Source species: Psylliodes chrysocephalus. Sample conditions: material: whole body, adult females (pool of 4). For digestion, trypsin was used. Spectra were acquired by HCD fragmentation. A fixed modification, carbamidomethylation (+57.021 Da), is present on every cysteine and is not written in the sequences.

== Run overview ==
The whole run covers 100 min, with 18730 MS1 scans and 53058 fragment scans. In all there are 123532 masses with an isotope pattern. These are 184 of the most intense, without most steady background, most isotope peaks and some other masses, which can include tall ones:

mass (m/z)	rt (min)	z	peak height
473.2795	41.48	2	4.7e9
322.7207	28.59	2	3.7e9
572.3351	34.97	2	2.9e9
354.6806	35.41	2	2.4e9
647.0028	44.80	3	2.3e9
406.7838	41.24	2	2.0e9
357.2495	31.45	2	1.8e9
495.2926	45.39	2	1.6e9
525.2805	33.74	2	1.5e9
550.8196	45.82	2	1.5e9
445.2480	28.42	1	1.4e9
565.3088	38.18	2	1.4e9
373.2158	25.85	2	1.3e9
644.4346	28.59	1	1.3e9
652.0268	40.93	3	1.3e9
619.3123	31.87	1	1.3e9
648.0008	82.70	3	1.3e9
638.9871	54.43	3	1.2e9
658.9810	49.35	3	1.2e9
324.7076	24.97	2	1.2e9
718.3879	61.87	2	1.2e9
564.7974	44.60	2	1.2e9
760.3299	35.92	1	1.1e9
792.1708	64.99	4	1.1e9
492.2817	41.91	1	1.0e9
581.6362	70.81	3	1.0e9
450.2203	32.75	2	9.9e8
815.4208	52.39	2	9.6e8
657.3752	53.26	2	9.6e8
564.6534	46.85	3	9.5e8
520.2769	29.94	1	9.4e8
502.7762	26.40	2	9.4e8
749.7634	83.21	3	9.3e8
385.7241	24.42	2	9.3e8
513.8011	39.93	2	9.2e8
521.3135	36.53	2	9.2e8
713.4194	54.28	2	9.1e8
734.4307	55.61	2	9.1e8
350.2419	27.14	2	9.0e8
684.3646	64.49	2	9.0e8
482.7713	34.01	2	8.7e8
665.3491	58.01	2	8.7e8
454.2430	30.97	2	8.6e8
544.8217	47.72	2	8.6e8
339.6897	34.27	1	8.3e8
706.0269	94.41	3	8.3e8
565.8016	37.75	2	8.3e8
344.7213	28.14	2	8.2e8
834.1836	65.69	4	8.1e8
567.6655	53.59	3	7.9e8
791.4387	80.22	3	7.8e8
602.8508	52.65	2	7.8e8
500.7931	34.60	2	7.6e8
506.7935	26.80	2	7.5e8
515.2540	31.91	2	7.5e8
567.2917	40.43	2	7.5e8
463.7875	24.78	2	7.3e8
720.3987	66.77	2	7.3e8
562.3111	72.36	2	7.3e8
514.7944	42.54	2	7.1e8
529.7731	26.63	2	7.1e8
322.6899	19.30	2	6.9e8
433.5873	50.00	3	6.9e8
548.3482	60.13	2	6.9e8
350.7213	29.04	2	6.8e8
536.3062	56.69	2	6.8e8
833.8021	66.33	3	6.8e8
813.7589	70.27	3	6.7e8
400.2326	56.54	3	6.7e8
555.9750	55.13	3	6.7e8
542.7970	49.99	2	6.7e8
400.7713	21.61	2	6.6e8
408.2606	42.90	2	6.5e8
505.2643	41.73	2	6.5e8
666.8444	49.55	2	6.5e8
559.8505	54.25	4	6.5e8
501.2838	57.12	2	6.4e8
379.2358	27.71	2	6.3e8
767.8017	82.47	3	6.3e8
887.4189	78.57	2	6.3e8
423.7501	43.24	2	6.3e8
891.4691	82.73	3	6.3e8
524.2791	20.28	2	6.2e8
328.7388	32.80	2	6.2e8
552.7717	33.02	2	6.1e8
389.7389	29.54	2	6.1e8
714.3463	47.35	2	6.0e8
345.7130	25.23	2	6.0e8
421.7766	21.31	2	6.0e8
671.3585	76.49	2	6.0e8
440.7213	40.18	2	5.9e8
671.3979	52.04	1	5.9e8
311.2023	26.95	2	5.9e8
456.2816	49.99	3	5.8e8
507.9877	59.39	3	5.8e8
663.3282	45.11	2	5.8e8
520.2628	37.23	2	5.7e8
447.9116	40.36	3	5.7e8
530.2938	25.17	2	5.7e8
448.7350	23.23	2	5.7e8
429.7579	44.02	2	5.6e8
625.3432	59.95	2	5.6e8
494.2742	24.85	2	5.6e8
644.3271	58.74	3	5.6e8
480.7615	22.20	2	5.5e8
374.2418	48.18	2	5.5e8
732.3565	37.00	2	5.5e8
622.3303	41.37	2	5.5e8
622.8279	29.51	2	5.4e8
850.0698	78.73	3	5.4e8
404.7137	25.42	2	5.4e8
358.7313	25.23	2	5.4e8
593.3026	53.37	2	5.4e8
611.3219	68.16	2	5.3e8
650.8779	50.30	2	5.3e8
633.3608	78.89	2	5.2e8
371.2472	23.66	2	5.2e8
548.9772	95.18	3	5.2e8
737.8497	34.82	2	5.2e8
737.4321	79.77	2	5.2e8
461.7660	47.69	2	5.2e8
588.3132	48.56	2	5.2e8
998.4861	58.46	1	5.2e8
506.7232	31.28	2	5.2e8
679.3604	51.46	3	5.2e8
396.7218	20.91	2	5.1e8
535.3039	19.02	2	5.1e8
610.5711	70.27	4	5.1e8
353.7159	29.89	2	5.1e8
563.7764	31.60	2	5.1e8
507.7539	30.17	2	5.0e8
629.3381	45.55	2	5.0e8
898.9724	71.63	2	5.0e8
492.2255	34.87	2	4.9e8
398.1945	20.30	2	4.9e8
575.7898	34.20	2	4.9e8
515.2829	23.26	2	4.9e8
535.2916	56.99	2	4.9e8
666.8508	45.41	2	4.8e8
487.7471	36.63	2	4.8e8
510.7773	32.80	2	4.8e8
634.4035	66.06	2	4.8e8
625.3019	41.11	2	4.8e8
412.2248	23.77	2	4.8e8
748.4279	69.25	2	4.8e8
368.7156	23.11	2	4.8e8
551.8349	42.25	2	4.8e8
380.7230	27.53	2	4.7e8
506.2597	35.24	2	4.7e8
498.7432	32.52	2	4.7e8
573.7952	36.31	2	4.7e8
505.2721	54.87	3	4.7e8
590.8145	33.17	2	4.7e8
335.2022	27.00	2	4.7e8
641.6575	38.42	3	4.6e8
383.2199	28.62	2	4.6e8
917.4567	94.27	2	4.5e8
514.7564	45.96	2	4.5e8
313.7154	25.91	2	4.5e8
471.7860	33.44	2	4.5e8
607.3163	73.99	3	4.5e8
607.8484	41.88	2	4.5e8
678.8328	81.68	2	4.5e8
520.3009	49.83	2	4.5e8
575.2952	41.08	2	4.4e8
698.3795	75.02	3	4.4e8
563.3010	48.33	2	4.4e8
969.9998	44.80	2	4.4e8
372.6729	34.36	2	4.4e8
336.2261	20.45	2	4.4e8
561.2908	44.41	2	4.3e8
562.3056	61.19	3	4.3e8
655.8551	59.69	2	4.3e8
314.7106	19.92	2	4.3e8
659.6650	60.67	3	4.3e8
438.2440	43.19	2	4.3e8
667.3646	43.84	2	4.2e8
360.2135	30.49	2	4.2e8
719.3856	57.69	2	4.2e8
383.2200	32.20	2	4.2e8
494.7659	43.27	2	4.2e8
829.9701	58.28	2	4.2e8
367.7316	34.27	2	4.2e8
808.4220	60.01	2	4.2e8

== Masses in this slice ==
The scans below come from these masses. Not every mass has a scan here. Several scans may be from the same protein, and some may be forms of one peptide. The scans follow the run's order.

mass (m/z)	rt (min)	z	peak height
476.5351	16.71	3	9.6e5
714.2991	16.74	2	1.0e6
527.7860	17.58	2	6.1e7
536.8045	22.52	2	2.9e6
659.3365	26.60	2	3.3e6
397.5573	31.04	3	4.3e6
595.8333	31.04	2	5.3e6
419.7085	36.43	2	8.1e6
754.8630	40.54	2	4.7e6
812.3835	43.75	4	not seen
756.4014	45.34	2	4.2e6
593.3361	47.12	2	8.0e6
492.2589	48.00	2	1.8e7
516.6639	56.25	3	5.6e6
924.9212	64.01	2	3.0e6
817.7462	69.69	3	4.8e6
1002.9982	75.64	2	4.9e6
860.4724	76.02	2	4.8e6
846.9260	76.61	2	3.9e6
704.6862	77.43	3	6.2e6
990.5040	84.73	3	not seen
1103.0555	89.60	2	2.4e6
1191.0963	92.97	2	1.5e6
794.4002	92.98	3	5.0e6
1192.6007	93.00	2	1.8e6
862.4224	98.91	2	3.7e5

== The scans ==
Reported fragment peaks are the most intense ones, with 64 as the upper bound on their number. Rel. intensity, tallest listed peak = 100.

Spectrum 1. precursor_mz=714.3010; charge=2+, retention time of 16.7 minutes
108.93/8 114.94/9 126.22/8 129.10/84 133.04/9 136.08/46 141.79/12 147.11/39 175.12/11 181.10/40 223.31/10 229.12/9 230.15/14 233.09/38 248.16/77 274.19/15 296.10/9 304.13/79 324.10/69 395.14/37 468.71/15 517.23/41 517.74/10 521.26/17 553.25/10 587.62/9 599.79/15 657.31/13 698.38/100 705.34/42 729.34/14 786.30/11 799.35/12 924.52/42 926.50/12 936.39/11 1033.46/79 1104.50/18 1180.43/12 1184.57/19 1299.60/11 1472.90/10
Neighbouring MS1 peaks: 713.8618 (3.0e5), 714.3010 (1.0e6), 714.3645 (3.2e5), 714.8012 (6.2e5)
Suggested sequence: YCAPHYDGTDTK, probability 0.99
From: VWFC domain-containing protein (PSYICH_LOCUS3564, A0A9P0G9B8)
Peak labels:
y1-H2O 129.10
imm C(cam) 133.04
imm Y 136.08
y1 147.11
y2-H2O 230.15
y2 248.16
a2 296.10
b2 324.10
b3 395.14
y8^2 468.71
y9^2 517.23
y5 521.26
y7 799.35
y9 1033.46
y10 1104.50
b10 1180.43

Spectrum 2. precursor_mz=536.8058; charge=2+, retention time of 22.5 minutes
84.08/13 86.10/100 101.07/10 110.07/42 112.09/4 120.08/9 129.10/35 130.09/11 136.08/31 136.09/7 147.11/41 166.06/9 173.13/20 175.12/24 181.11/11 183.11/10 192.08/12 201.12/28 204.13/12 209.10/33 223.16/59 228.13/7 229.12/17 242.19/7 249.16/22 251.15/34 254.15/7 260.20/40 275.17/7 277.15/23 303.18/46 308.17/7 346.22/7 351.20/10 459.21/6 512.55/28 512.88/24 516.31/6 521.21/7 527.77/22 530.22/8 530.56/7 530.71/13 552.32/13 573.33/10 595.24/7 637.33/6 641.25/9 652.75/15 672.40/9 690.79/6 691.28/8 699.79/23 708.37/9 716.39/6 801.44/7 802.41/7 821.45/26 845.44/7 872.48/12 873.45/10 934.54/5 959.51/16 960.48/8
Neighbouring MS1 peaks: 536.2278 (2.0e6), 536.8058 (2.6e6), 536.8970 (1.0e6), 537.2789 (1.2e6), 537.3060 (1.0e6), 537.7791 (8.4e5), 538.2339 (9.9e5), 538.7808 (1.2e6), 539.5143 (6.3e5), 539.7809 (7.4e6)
Suggested sequence: ISAEVANIQK, probability 0.95
From: Angiotensin-converting enzyme (PSYICH_LOCUS11941, A0A9P0GKD8)
Peak labels:
imm K-NH3 84.08
imm L/I 86.10
imm Q 101.07
y1-H2O 129.10
y1-NH3 130.09
y1 147.11
a2 173.13
b2-H2O 183.11
b2 201.12
b3-H2O 254.15
y2 275.17
y5 573.33
y6 672.40
y7 801.44
y8 872.48
y9 959.51

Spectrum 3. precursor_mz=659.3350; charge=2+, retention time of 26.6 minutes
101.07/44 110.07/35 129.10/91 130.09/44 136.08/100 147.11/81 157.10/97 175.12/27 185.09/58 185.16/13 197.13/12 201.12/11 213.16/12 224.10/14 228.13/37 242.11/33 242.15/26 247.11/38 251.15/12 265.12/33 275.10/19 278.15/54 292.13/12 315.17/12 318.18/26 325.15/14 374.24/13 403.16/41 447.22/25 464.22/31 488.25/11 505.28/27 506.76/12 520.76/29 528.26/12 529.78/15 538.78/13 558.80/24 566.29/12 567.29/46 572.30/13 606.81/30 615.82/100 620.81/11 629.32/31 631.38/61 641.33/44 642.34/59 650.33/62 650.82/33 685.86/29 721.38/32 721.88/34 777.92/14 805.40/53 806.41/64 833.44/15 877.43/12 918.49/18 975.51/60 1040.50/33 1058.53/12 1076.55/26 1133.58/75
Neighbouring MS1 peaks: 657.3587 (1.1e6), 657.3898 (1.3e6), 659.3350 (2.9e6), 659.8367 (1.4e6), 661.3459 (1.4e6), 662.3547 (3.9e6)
Suggested sequence: SPGTGLYHNLMK, probability 0.99
From: NAD-dependent protein deacetylase (PSYICH_LOCUS12715, A0A9P0GJQ4)
Peak labels:
imm H 110.07
y1-H2O 129.10
y1-NH3 130.09
imm Y 136.08
y1 147.11
a2 157.10
b2 185.09
b3-H2O 224.10
internal-NL 228.13
b3 242.11
y2 278.15
b4-H2O 325.15
b9^2 464.22
y8^2 488.25
y4 505.28
b10^2 520.76
y9-H2O^2 529.78
y9^2 538.78
y10^2 567.29
y11-H2O^2 606.81
y11^2 615.82
y5 642.34
precursor-H2O^2 650.33
precursor-NH3^2 650.82
y6 805.40
y7 918.49
y8 975.51
b10 1040.50
y9-H2O 1058.53
y9 1076.55
y10 1133.58

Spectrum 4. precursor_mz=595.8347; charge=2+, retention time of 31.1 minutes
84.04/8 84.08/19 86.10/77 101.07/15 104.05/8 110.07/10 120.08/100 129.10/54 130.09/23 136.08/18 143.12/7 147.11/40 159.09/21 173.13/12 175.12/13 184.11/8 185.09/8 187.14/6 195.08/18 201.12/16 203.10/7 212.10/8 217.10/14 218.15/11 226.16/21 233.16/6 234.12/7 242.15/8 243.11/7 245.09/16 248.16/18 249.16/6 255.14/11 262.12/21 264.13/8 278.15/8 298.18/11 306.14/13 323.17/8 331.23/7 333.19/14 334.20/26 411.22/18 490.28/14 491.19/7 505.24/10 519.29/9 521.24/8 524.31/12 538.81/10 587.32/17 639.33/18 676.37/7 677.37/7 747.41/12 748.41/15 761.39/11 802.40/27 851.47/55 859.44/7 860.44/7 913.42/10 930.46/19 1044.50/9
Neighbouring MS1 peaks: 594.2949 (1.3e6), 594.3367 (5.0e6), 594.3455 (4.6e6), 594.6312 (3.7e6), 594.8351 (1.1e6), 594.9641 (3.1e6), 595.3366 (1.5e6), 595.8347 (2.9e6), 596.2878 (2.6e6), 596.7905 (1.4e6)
Suggested sequence: NPKPFFELAK, probability 0.99
From: NAD-dependent protein deacetylase (PSYICH_LOCUS12715, A0A9P0GJQ4)
Peak labels:
imm E-H2O 84.04
imm K-NH3 84.08
imm L/I 86.10
imm F 120.08
y1-H2O 129.10
y1-NH3 130.09
y1 147.11
a2 184.11
b2-NH3 195.08
y2-NH3 201.12
b2 212.10
y2 218.15
b3-NH3 323.17
y3 331.23
y8^2 490.28
internal-PFFE 521.24
y9^2 538.81
precursor-NH3^2 587.32
y7 851.47
b7 860.44
Further peaks fit a co-eluting peptide: FNQYDLYTK/2 at m/z 596.29, with y2 248.16, b2 262.12, y3 411.22, y4 524.31, y5 639.33, y6 802.40, y7 930.46, y8 1044.50

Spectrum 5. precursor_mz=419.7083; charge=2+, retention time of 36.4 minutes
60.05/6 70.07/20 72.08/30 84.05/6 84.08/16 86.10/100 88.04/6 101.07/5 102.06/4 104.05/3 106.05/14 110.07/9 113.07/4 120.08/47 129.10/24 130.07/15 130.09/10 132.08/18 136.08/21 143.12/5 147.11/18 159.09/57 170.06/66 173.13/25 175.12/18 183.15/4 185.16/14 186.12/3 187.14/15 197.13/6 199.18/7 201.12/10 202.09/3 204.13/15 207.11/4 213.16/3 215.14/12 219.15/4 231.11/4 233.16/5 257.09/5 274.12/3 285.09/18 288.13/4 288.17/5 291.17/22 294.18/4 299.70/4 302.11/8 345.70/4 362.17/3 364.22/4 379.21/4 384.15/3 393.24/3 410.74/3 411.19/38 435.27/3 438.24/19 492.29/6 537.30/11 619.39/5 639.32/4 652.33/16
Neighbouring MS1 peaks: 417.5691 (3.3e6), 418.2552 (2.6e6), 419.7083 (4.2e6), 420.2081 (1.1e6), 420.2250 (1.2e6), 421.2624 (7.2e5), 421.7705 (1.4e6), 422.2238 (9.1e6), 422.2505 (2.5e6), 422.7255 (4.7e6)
Suggested sequence: WDVFSGK, probability 0.99
From: Angiotensin-converting enzyme (PSYICH_LOCUS11941, A0A9P0GKD8)
Peak labels:
imm S 60.05
imm V 72.08
imm K-NH3 84.08
imm D 88.04
imm F 120.08
y1-H2O 129.10
y1-NH3 130.09
y1 147.11
imm W 159.09
y2-H2O 186.12
y2 204.13
a2 274.12
y3 291.17
b2 302.11
internal-DVF 362.17
precursor-NH3^2 411.19
y4 438.24
y5 537.30
y6 652.33

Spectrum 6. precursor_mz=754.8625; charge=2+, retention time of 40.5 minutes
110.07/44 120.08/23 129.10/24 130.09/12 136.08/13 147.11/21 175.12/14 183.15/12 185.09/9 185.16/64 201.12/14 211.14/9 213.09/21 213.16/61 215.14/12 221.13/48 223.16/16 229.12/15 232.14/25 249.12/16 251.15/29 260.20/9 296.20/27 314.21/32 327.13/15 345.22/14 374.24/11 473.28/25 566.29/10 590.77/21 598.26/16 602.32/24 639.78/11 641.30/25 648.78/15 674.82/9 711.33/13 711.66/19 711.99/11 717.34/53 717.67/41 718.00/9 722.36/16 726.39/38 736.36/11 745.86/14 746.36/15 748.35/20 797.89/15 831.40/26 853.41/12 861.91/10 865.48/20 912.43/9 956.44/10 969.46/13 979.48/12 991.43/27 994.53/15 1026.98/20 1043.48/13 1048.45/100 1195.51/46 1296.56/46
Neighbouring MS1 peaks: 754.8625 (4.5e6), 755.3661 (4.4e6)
Suggested sequence: VLTFGCNDEGALGR, probability 0.99
From: RCC1-like domain-containing protein (PSYICH_LOCUS2684, A0A9P0CKC7)
Peak labels:
imm F 120.08
y1 175.12
a2 185.16
b2 213.16
internal-LT 215.14
internal-TF-CO 221.13
y2 232.14
internal-TF 249.12
b3-H2O 296.20
b3 314.21
y3 345.22
y5 473.28
y11^2 598.26
y6 602.32
y12-H2O^2 639.78
y12^2 648.78
precursor-H2O^2 745.86
precursor-H2O^2 13C 746.36
y8 831.40
y9 991.43
y10 1048.45
y11 1195.51
y12 1296.56

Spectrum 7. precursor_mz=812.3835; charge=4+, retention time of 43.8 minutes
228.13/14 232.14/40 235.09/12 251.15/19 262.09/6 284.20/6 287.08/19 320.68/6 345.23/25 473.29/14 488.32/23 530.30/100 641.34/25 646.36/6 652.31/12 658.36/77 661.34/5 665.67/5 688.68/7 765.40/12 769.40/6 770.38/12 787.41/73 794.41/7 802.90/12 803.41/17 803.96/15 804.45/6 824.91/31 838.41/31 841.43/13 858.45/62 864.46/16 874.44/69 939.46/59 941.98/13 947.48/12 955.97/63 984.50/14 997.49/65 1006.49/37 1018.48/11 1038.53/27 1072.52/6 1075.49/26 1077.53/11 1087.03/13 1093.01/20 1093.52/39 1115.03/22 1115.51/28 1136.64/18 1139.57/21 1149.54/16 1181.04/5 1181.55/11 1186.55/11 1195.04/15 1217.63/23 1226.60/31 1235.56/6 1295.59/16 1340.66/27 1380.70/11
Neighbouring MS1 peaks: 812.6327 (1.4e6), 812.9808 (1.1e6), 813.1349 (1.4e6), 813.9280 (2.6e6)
Suggested sequence: IASGADHIVFLTNHGDVYTCGCAEQGQLGR, probability 0.99
From: RCC1-like domain-containing protein (PSYICH_LOCUS2684, A0A9P0CKC7)
Peak labels:
y2 232.14
internal-HI 251.15
internal-TC 262.09
y3 345.23
y4 473.29
y5 530.30
y6-NH3 641.34
b7 652.31
y6 658.36
b13-H2O^2 661.34
b8 765.40
y7-H2O 769.40
y7-NH3 770.38
y7 787.41
b16^2 824.91
y8-NH3 841.43
y8 858.45
b9 864.46
b17^2 874.44
b18^2 955.97
b19-H2O^2 997.49
b19^2 1006.49
y9 1018.48
y10 1075.49
b20-H2O^2 1077.53
b21^2 1115.03
b22-NH3^2 1186.55
b22^2 1195.04

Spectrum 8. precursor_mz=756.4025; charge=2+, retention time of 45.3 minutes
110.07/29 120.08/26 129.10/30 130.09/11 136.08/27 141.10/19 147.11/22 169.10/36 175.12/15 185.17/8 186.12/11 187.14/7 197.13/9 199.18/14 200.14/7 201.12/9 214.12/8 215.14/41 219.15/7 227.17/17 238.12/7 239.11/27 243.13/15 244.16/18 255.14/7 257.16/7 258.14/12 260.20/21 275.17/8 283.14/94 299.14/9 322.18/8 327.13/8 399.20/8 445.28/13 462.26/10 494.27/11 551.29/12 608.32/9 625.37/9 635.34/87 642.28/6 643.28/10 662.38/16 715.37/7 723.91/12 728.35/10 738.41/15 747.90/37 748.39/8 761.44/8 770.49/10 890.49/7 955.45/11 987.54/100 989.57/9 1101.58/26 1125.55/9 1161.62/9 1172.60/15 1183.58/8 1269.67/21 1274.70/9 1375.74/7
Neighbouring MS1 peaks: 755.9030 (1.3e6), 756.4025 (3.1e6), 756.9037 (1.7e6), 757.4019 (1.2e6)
Suggested sequence: ELPANPEVTVSDLK, probability 0.99
From: VWFC domain-containing protein (PSYICH_LOCUS3564, A0A9P0G9B8)
Peak labels:
y1-H2O 129.10
y1-NH3 130.09
internal-PA-CO 141.10
y1 147.11
internal-PA 169.10
internal-VT 201.12
a2 215.14
b2 243.13
y2 260.20
internal-PAN 283.14
b3-H2O 322.18
y4 462.26
y9^2 494.27
y10^2 551.29
y12^2 635.34
y6 662.38
precursor-NH3^2 747.90
y7 761.44
y8 890.49
y9 987.54
y10 1101.58
y11 1172.60
y12 1269.67

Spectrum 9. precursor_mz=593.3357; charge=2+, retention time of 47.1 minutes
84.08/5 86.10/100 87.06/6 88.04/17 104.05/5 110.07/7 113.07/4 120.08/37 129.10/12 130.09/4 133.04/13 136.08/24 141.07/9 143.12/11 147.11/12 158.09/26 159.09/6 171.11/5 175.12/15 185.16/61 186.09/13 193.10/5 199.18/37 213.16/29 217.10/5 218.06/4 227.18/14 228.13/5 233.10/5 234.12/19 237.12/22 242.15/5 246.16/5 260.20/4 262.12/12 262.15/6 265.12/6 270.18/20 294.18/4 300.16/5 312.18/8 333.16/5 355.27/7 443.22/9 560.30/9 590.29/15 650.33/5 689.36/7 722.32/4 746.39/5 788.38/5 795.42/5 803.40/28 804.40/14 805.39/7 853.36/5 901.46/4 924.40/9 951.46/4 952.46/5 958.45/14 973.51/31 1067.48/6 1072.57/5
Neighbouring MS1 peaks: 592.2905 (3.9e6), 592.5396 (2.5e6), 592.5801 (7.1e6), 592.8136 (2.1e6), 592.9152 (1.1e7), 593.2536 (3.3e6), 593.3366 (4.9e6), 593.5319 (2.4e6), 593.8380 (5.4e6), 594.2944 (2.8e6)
Suggested sequence: LVGIGWGENIK, probability 0.99
From: Large ribosomal subunit protein mL44 (PSYICH_LOCUS10737, A0A9P0GC48)
Peak labels:
imm K-NH3 84.08
imm L/I 86.10
imm N 87.06
y1-H2O 129.10
y1-NH3 130.09
y1 147.11
imm W 159.09
a2 185.16
b2 213.16
internal-GIG 228.13
y2 260.20
b3 270.18
y5 560.30
y6 746.39
y7 803.40
y9 973.51
y10 1072.57

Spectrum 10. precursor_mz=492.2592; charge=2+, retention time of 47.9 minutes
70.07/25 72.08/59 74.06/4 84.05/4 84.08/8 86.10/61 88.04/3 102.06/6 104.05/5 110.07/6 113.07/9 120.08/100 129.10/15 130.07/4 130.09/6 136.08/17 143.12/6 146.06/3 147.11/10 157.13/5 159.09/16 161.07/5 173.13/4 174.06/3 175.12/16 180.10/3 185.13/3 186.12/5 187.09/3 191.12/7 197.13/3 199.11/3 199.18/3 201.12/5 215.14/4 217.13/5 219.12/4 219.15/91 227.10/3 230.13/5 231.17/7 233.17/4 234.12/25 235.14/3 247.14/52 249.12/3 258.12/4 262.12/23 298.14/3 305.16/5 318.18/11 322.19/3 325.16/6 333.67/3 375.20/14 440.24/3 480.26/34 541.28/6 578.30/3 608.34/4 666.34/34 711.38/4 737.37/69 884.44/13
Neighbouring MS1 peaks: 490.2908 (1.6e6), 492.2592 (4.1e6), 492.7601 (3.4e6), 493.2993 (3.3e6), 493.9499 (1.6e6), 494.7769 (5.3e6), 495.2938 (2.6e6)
Suggested sequence: VFAWGTFR, probability 0.99
From: RCC1-like domain-containing protein (PSYICH_LOCUS2684, A0A9P0CKC7)
Peak labels:
imm V 72.08
imm T 74.06
imm F 120.08
imm W 159.09
y1 175.12
a2 219.15
internal-AW-CO 230.13
b2 247.14
internal-TF 249.12
internal-AW 258.12
y2-NH3 305.16
b3 318.18
y2 322.19
y5-NH3^2 325.16
y5^2 333.67
y4 480.26
y5 666.34
y6 737.37
y7 884.44

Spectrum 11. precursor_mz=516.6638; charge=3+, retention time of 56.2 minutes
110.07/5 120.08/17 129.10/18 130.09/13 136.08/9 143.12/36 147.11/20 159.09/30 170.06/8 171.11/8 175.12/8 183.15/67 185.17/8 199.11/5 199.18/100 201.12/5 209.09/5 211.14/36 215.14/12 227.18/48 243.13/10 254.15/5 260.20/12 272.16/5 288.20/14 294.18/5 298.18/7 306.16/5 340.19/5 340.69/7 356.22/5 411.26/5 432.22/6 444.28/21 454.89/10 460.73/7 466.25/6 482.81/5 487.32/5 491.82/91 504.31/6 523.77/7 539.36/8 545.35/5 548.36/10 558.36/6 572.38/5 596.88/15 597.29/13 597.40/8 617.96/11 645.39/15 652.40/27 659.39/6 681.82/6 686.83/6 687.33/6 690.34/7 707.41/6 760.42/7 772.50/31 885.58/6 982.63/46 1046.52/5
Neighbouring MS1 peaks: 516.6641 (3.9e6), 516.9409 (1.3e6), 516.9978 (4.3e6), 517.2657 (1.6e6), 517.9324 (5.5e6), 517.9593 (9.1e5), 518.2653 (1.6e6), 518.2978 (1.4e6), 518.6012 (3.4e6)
Suggested sequence: LLEPLPISLKPSLK, probability 0.99
From: RCC1-like domain-containing protein (PSYICH_LOCUS2684, A0A9P0CKC7)
Peak labels:
y1-H2O 129.10
y1-NH3 130.09
y1 147.11
internal-PL-CO 183.15
a2 199.18
internal-IS 201.12
internal-PL 211.14
internal-LE-CO 215.14
b2 227.18
internal-LE 243.13
y2 260.20
internal-PIS 298.18
internal-LEP 340.19
b3 356.22
internal-LPIS 411.26
y4 444.28
y9-H2O^2 482.81
y9^2 491.82
y10-H2O^2 539.36
y10^2 548.36
y5 572.38
y11^2 596.88
b6-H2O 645.39
y12-H2O^2 652.40
y7 772.50
y8 885.58
y9 982.63

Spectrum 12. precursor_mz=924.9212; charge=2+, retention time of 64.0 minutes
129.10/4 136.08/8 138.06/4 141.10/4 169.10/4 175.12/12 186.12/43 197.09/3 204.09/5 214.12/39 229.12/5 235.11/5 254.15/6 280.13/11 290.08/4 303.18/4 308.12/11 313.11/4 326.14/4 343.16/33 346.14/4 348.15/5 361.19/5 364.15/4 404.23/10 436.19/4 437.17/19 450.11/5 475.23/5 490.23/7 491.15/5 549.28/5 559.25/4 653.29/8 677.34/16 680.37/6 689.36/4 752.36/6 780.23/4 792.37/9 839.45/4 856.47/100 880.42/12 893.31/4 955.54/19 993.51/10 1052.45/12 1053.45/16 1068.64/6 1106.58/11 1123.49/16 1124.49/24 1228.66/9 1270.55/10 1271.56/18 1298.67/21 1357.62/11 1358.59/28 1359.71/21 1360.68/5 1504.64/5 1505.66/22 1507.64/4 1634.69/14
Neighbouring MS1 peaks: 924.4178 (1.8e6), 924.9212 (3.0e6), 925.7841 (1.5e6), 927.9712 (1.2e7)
Suggested sequence: DSQCECIVPPLLTCR at M+1, probability 0.90
From: VWFC domain-containing protein (PSYICH_LOCUS3564, A0A9P0G9B8)
Peak labels:
y1 175.12
b3-H2O 313.11
y3 436.19
internal-CEC 450.11
b4 491.15
y4 549.28
b6 780.23
y7-NH3 839.45
y7 856.47
b7 893.31
y8 955.54
y10 1228.66

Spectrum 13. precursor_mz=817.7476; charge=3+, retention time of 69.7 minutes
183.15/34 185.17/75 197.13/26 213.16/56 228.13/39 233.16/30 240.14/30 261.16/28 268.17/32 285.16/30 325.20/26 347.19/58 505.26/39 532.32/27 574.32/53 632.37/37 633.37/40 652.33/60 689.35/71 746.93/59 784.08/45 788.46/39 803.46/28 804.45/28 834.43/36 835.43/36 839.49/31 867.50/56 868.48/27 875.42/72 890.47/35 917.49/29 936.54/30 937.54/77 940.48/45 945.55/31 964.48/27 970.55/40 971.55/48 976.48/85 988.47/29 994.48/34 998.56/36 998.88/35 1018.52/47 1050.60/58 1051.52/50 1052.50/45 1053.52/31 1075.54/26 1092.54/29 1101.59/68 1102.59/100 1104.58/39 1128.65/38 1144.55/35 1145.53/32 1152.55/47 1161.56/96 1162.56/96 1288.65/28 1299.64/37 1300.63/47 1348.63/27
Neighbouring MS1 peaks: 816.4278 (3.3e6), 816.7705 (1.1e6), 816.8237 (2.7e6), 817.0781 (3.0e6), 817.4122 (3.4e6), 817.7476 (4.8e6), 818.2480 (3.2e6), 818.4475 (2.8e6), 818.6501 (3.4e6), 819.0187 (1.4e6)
Suggested sequence: GPIPAHLLGNMWGQTWDNIAEK at M+3, probability 0.90
From: Angiotensin-converting enzyme (PSYICH_LOCUS11941, A0A9P0GKD8)
Peak labels:
b3 268.17
internal-LGN 285.16
y3 347.19
internal-PAHLL 532.32
y5 574.32
y6 689.35
y7 875.42
b10 970.55
b10 13C 971.55
y8 976.48
b19^2 1051.52
b11 1101.59
b11 13C 1102.59
y10 1161.56
y10 13C 1162.56

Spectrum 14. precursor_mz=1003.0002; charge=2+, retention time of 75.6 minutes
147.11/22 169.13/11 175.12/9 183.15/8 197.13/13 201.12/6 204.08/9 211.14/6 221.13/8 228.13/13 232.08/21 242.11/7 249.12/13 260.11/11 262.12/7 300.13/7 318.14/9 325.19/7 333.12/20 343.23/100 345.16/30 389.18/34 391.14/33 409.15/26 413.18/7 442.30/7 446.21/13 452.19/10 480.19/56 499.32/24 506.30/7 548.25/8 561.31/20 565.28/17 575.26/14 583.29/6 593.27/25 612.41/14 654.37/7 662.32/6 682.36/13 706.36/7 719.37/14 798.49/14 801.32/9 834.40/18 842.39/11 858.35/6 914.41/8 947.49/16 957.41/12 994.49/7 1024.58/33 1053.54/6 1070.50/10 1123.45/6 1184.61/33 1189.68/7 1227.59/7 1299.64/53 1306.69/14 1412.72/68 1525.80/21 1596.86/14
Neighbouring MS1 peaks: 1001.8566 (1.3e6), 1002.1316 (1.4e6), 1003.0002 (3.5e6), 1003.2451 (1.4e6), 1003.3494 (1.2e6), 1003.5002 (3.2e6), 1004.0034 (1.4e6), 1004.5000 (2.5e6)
Suggested sequence: FTCAILDCPEWLGVPVK, probability 0.99
From: VWFC domain-containing protein (PSYICH_LOCUS3564, A0A9P0G9B8)
Peak labels:
y1 147.11
internal-VP-CO 169.13
internal-VP 197.13
internal-CA-CO 204.08
a2 221.13
internal-CA 232.08
b2 249.12
internal-TCA 333.12
y3 343.23
internal-CAI 345.16
b3-H2O 391.14
b3 409.15
internal-PEW 413.18
y4 442.30
internal-TCAI 446.21
a4 452.19
b4 480.19
y5 499.32
a5 565.28
b5-H2O 575.26
internal-PEWLG 583.29
b5 593.27
y6 612.41
internal-PEWLGV 682.36
b6 706.36
y7 798.49
precursor-NH3^2 994.49
y9 1024.58
y10 1184.61
y11 1299.64
y12 1412.72
y13 1525.80

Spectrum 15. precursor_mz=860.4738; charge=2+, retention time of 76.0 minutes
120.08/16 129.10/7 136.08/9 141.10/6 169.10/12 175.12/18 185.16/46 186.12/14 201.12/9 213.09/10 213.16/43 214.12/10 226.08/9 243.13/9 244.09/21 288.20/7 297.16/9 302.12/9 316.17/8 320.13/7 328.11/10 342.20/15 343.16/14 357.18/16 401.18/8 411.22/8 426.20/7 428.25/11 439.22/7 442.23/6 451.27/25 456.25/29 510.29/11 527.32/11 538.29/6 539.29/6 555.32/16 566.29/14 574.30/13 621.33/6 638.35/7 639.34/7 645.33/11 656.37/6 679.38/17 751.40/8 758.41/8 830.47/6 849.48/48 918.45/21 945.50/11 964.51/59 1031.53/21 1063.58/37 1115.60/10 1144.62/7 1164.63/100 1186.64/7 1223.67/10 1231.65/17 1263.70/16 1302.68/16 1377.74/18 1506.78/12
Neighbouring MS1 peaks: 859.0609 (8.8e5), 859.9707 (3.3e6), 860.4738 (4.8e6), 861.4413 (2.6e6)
Suggested sequence: VLENVTVDGIIDYIR at M+1, probability 0.99
From: NAD-dependent protein deacetylase (PSYICH_LOCUS12715, A0A9P0GJQ4)
Peak labels:
imm Y 136.08
y1 175.12
a2 185.16
internal-NV-CO 186.12
internal-VT 201.12
b2 213.16
internal-NV 214.12
internal-EN-H2O 226.08
internal-LE 243.13
internal-EN 244.09
y2 288.20
b3 342.20
internal-ENV 343.16
internal-LEN 357.18
a4 428.25
b4-NH3 439.22
y3 451.27
b4 456.25
b5-NH3 538.29
b5-NH3 13C 539.29
b5 555.32
y4 566.29
b6-H2O 638.35
b6-NH3 639.34
b6 656.37
y5 679.38
y7 849.48
y8 964.51
y9 1063.58
y10 1164.63
y11 1263.70
y12 1377.74
y13 1506.78

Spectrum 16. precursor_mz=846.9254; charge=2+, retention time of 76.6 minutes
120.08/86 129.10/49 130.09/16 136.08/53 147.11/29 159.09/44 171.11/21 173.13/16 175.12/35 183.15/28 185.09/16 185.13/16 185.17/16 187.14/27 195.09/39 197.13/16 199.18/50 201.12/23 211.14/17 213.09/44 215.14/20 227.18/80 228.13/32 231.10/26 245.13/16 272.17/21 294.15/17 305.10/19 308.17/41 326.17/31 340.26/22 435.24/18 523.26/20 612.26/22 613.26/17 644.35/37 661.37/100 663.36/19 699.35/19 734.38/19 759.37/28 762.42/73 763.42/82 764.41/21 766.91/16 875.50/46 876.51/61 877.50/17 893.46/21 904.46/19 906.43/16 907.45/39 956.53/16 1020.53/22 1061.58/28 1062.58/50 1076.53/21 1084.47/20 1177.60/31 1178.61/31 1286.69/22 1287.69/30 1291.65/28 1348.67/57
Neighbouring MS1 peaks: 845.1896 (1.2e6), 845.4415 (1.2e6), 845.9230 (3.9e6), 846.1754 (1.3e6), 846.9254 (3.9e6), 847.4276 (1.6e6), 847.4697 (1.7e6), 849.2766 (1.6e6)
Suggested sequence: ETLGN(deam)DWLTPELFR at M+1, probability 0.50 or ETLGNDWLTPELFR at M+2, probability 0.40
Deamidation and a 13C precursor both add about 1 Da.
From: Deoxyribose-phosphate aldolase (PSYICH_LOCUS5729, A0A9P0G7C3)
Peak labels, assuming the first:
imm F 120.08
imm W 159.09
y1 175.12
b2-H2O 213.09
b2 231.10
b3-H2O 326.17
b6-H2O 613.26
y5-NH3 644.35
y5 661.37
y6 762.42
y6 13C 763.42
y7 875.50
y7 13C 876.51
y8 1061.58
y8 13C 1062.58
y10 1291.65
y11 1348.67

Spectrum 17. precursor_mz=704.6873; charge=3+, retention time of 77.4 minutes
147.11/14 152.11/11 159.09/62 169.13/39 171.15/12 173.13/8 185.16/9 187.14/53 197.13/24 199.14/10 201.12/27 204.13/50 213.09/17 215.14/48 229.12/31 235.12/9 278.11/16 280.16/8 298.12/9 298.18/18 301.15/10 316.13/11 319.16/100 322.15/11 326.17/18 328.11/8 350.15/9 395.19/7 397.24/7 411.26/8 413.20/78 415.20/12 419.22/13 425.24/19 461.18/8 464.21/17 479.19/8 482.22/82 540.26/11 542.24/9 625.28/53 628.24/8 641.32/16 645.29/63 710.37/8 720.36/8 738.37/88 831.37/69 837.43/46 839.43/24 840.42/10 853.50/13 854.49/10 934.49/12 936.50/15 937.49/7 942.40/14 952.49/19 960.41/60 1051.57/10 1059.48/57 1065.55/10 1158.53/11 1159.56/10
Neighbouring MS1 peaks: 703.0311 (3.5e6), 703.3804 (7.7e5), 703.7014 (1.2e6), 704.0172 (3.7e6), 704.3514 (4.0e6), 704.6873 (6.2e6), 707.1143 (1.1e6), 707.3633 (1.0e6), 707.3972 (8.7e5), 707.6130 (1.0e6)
Suggested sequence: no peptide assigned

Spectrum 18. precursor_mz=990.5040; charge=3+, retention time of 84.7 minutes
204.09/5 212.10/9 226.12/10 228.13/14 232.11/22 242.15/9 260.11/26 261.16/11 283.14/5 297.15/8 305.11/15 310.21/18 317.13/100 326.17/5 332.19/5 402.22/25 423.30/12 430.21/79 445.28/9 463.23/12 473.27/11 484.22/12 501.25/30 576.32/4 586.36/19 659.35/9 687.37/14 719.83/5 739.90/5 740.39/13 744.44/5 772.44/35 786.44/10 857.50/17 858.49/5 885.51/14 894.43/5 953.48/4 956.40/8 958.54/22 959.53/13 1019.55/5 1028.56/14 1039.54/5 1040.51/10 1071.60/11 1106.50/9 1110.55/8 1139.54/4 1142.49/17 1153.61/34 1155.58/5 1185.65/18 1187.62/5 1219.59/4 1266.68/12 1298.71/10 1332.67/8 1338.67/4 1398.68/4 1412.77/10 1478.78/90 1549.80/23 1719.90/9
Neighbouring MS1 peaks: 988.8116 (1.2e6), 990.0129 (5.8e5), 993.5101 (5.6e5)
Suggested sequence: NPGCELDLGWLNSVNINLTAVNQLANK at M+2, probability 0.75 or NPGCELDLGWLN(deam)SVNINLTAVNQLANK at M+1, probability 0.20
Deamidation and a 13C precursor both add about 1 Da.
From: Deoxyribose-phosphate aldolase (PSYICH_LOCUS5729, A0A9P0G7C3)
Peak labels, assuming the first:
b2 212.10
y2 261.16
y3 332.19
y4 445.28
y6 687.37
y7 786.44
y8 857.50
b9 956.40
y9 958.54
y10 1071.60
b10 1142.49
y11 1185.65
y13 1412.77

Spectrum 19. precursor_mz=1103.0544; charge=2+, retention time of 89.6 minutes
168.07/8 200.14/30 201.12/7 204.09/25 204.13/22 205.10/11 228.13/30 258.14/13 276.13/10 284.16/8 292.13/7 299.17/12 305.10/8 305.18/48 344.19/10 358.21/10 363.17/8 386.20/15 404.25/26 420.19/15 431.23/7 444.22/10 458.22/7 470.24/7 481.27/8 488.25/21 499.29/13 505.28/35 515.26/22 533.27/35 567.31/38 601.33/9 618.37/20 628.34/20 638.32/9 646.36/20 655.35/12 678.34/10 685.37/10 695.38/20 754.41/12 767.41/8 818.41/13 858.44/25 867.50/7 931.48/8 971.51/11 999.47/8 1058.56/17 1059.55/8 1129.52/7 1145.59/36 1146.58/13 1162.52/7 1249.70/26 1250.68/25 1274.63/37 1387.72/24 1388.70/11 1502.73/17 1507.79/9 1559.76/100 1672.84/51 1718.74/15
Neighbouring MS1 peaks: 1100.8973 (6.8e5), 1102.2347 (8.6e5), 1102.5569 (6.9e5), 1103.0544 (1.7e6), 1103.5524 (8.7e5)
Suggested sequence: FGASGLLGDLESSLYQYVTGK, probability 0.99
From: Deoxyribose-phosphate aldolase (PSYICH_LOCUS5729, A0A9P0G7C3)
Peak labels:
internal-SL 201.12
y2 204.13
b2 205.10
internal-SGL 258.14
b3 276.13
internal-YQ 292.13
y3 305.18
b4 363.17
y4 404.25
b5 420.19
a6 505.28
b6-H2O 515.26
b6 533.27
y5 567.31
b7-H2O 628.34
b7 646.36
y6-NH3 678.34
b8-H2O 685.37
y6 695.38
b9 818.41
y7 858.44
b10 931.48
y8 971.51
y9 1058.56
y10 1145.59
y11 1274.63
y12 1387.72
y13 1502.73
y14 1559.76
y15 1672.84

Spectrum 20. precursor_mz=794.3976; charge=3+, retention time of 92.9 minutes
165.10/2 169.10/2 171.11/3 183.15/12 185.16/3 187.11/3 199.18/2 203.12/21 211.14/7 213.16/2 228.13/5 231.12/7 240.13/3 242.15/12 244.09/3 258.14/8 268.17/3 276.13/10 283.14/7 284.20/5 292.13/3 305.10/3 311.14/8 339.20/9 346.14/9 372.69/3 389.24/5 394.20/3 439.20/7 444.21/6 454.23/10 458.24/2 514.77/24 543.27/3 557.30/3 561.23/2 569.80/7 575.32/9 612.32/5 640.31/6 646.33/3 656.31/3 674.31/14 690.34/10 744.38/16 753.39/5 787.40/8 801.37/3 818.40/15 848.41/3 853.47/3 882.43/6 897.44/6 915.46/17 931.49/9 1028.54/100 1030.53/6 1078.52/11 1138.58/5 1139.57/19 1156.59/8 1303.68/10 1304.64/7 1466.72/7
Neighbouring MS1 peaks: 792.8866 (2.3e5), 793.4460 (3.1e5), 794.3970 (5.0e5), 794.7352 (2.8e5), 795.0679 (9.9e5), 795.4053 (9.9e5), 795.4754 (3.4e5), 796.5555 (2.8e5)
Suggested sequence: VMDASGLLQYFQPLQDWLEK, probability 0.99
From: Angiotensin-converting enzyme (PSYICH_LOCUS11941, A0A9P0GKD8)
Peak labels:
internal-GL 171.11
internal-PL-CO 183.15
a2 203.12
internal-PL 211.14
b2 231.12
internal-LQ 242.15
internal-QD 244.09
y2-H2O 258.14
internal-YF-CO 283.14
internal-GLL 284.20
internal-QY 292.13
internal-YF 311.14
internal-QPL 339.20
b3 346.14
y3 389.24
internal-QYF 439.20
internal-PLQD 454.23
y8^2 514.77
b6 561.23
y9-H2O^2 569.80
y4 575.32
internal-PLQDW 640.31
b7-H2O 656.31
b7 674.31
y5 690.34
internal-PLQDWL 753.39
b8 787.40
y6-NH3 801.37
y6 818.40
b9-H2O 897.44
b9 915.46
y7 931.49
y8 1028.54
b10 1078.52
y9-H2O 1138.58
y9-NH3 1139.57
y9 1156.59
y10 1303.68
y11 1466.72

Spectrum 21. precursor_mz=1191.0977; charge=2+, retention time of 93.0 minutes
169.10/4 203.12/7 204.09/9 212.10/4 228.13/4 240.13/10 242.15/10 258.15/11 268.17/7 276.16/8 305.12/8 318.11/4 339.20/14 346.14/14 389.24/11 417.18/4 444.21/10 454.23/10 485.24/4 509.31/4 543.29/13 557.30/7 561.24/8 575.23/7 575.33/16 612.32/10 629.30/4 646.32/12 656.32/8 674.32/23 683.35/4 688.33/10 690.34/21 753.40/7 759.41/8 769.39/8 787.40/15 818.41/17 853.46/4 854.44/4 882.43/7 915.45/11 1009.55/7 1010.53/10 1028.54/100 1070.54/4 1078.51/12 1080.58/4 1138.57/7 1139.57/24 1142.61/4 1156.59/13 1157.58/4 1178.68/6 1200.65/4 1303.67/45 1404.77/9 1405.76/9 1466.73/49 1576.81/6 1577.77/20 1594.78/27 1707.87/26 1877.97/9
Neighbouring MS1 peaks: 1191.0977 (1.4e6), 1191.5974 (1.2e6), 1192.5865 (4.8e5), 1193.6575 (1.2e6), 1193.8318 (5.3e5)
Same neutral mass as scan 20, in a different charge state and at about the same time. Recurring here: scan 20's b10, y3, y5, y6, y8, y9, y10 and y11.
Suggested sequence: VMDASGLLQYFQPLQDWLEK, probability 0.99
From: Angiotensin-converting enzyme (PSYICH_LOCUS11941, A0A9P0GKD8)
Peak labels:
a2 203.12
internal-LQ 242.15
y2-H2O 258.15
y2 276.16
internal-MDA 318.11
internal-QPL 339.20
b3 346.14
y3 389.24
b4 417.18
internal-PLQD 454.23
y4-H2O 557.30
b6 561.24
a7 646.32
b7-H2O 656.32
b7 674.32
y5 690.34
internal-PLQDWL 753.40
a8 759.41
b8-H2O 769.39
b8 787.40
y6 818.41
y13^2 854.44
b9 915.45
y8-H2O 1010.53
y8 1028.54
b10 1078.51
y9-H2O 1138.57
y9-NH3 1139.57
y9 1156.59
y10 1303.67
y11 1466.73
y12-NH3 1577.77
y12 1594.78
y13 1707.87
y15 1877.97

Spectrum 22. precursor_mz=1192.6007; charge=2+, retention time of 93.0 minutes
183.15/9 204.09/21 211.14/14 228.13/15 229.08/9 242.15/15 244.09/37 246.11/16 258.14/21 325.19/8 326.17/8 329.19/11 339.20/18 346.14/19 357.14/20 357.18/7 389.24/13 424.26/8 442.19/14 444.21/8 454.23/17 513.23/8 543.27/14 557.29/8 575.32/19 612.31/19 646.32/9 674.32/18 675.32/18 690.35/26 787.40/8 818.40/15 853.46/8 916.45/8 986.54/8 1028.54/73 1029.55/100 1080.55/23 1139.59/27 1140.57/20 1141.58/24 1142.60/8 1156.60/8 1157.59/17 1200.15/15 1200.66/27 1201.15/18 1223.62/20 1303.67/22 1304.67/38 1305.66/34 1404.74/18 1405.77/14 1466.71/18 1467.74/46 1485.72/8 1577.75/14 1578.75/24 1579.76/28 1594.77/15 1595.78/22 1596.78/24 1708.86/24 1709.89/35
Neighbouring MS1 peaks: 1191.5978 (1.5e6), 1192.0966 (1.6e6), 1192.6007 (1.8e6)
Suggested sequence: VMDASGLLQYFQPLQDWLEK at M+3, probability 0.50 or VMDASGLLQ(deam)YFQPLQDWLEK at M+2, probability 0.50
Deamidation and a 13C precursor both add about 1 Da.
From: Angiotensin-converting enzyme (PSYICH_LOCUS11941, A0A9P0GKD8)
Peak labels, assuming the first:
y2-H2O 258.14
internal-QPL 339.20
b3 346.14
y3 389.24
internal-PLQD 454.23
y4 575.32
a7 646.32
b7 674.32
b7 13C 675.32
y5 690.35
b8 787.40
y6 818.40
y8 1028.54
y8 13C 1029.55
y9-NH3 1139.59
y9 1156.60
y9 13C 1157.59
y10 1303.67
y10 13C 1304.67
y11 1466.71
y12-NH3 1577.75
y12-NH3 13C 1578.75
y12-NH3 13C2 1579.76
y12 1594.77
y12 13C 1595.78
y12 13C2 1596.78

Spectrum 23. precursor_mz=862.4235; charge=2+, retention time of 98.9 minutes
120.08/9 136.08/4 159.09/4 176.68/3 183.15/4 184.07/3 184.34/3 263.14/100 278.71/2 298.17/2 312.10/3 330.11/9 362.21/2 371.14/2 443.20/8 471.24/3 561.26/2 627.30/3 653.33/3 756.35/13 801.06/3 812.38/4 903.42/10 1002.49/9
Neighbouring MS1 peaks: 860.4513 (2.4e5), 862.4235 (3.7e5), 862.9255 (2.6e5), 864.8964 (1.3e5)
Suggested sequence: no peptide assigned

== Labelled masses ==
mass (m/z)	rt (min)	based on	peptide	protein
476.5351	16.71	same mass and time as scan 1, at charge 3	YCAPHYDGTDTK	VWFC domain-containing protein (A0A9P0G9B8)
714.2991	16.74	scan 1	YCAPHYDGTDTK	VWFC domain-containing protein (A0A9P0G9B8)
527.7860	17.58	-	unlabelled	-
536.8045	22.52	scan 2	ISAEVANIQK	Angiotensin-converting enzyme (A0A9P0GKD8)
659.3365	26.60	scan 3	SPGTGLYHNLMK	NAD-dependent protein deacetylase (A0A9P0GJQ4)
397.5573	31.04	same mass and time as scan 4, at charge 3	NPKPFFELAK	NAD-dependent protein deacetylase (A0A9P0GJQ4)
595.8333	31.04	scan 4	NPKPFFELAK	NAD-dependent protein deacetylase (A0A9P0GJQ4)
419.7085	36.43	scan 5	WDVFSGK	Angiotensin-converting enzyme (A0A9P0GKD8)
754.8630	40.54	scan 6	VLTFGCNDEGALGR	RCC1-like domain-containing protein (A0A9P0CKC7)
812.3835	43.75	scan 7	IASGADHIVFLTNHGDVYTCGCAEQGQLGR	RCC1-like domain-containing protein (A0A9P0CKC7)
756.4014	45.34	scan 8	ELPANPEVTVSDLK	VWFC domain-containing protein (A0A9P0G9B8)
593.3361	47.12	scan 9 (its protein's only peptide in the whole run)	LVGIGWGENIK	Large ribosomal subunit protein mL44 (A0A9P0GC48) (rests on one peptide)
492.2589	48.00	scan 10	VFAWGTFR	RCC1-like domain-containing protein (A0A9P0CKC7)
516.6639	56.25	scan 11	LLEPLPISLKPSLK	RCC1-like domain-containing protein (A0A9P0CKC7)
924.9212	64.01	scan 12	DSQCECIVPPLLTCR at M+1	VWFC domain-containing protein (A0A9P0G9B8)
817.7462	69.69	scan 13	GPIPAHLLGNMWGQTWDNIAEK at M+3	Angiotensin-converting enzyme (A0A9P0GKD8)
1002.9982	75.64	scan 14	FTCAILDCPEWLGVPVK	VWFC domain-containing protein (A0A9P0G9B8)
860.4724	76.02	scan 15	VLENVTVDGIIDYIR at M+1	NAD-dependent protein deacetylase (A0A9P0GJQ4)
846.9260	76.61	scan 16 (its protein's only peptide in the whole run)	ETLGN(deam)DWLTPELFR at M+1 (uncertain)	Deoxyribose-phosphate aldolase (A0A9P0G7C3) (rests on one peptide)
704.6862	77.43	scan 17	unlabelled	-
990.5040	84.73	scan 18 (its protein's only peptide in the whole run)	NPGCELDLGWLNSVNINLTAVNQLANK at M+2 (uncertain)	Deoxyribose-phosphate aldolase (A0A9P0G7C3) (rests on one peptide)
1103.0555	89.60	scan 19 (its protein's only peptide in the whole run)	FGASGLLGDLESSLYQYVTGK	Deoxyribose-phosphate aldolase (A0A9P0G7C3) (rests on one peptide)
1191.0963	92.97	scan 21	VMDASGLLQYFQPLQDWLEK	Angiotensin-converting enzyme (A0A9P0GKD8)
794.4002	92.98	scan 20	VMDASGLLQYFQPLQDWLEK	Angiotensin-converting enzyme (A0A9P0GKD8)
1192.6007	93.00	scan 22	VMDASGLLQYFQPLQDWLEK at M+3 (uncertain)	Angiotensin-converting enzyme (A0A9P0GKD8)
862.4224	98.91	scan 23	unlabelled	-

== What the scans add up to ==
- Scans 1, 8, 12 and 14: 4 peptides of VWFC domain-containing protein (PSYICH_LOCUS3564, A0A9P0G9B8). These scans cover residues 95-111, 195-206, 223-236 and 263-277 of its 301 residues.
- Scans 2, 5, 13, 20, 21 and 22: 4 peptides of Angiotensin-converting enzyme (PSYICH_LOCUS11941, A0A9P0GKD8). These scans cover residues 69-78, 255-276, 455-461 and 578-597 of its 629 residues.
- Scans 3, 4 and 15: 3 peptides of NAD-dependent protein deacetylase (PSYICH_LOCUS12715, A0A9P0GJQ4). These scans cover residues 69-83, 109-120 and 138-147 of its 426 residues.
- Scans 6, 7, 10 and 11: 4 peptides of RCC1-like domain-containing protein (PSYICH_LOCUS2684, A0A9P0CKC7). These scans cover residues 93-106, 146-153, 182-211 and 233-246 of its 435 residues.
- Scans 16, 18 and 19: 3 peptides of Deoxyribose-phosphate aldolase (PSYICH_LOCUS5729, A0A9P0G7C3). These scans cover residues 6-32 and 281-315 of its 325 residues.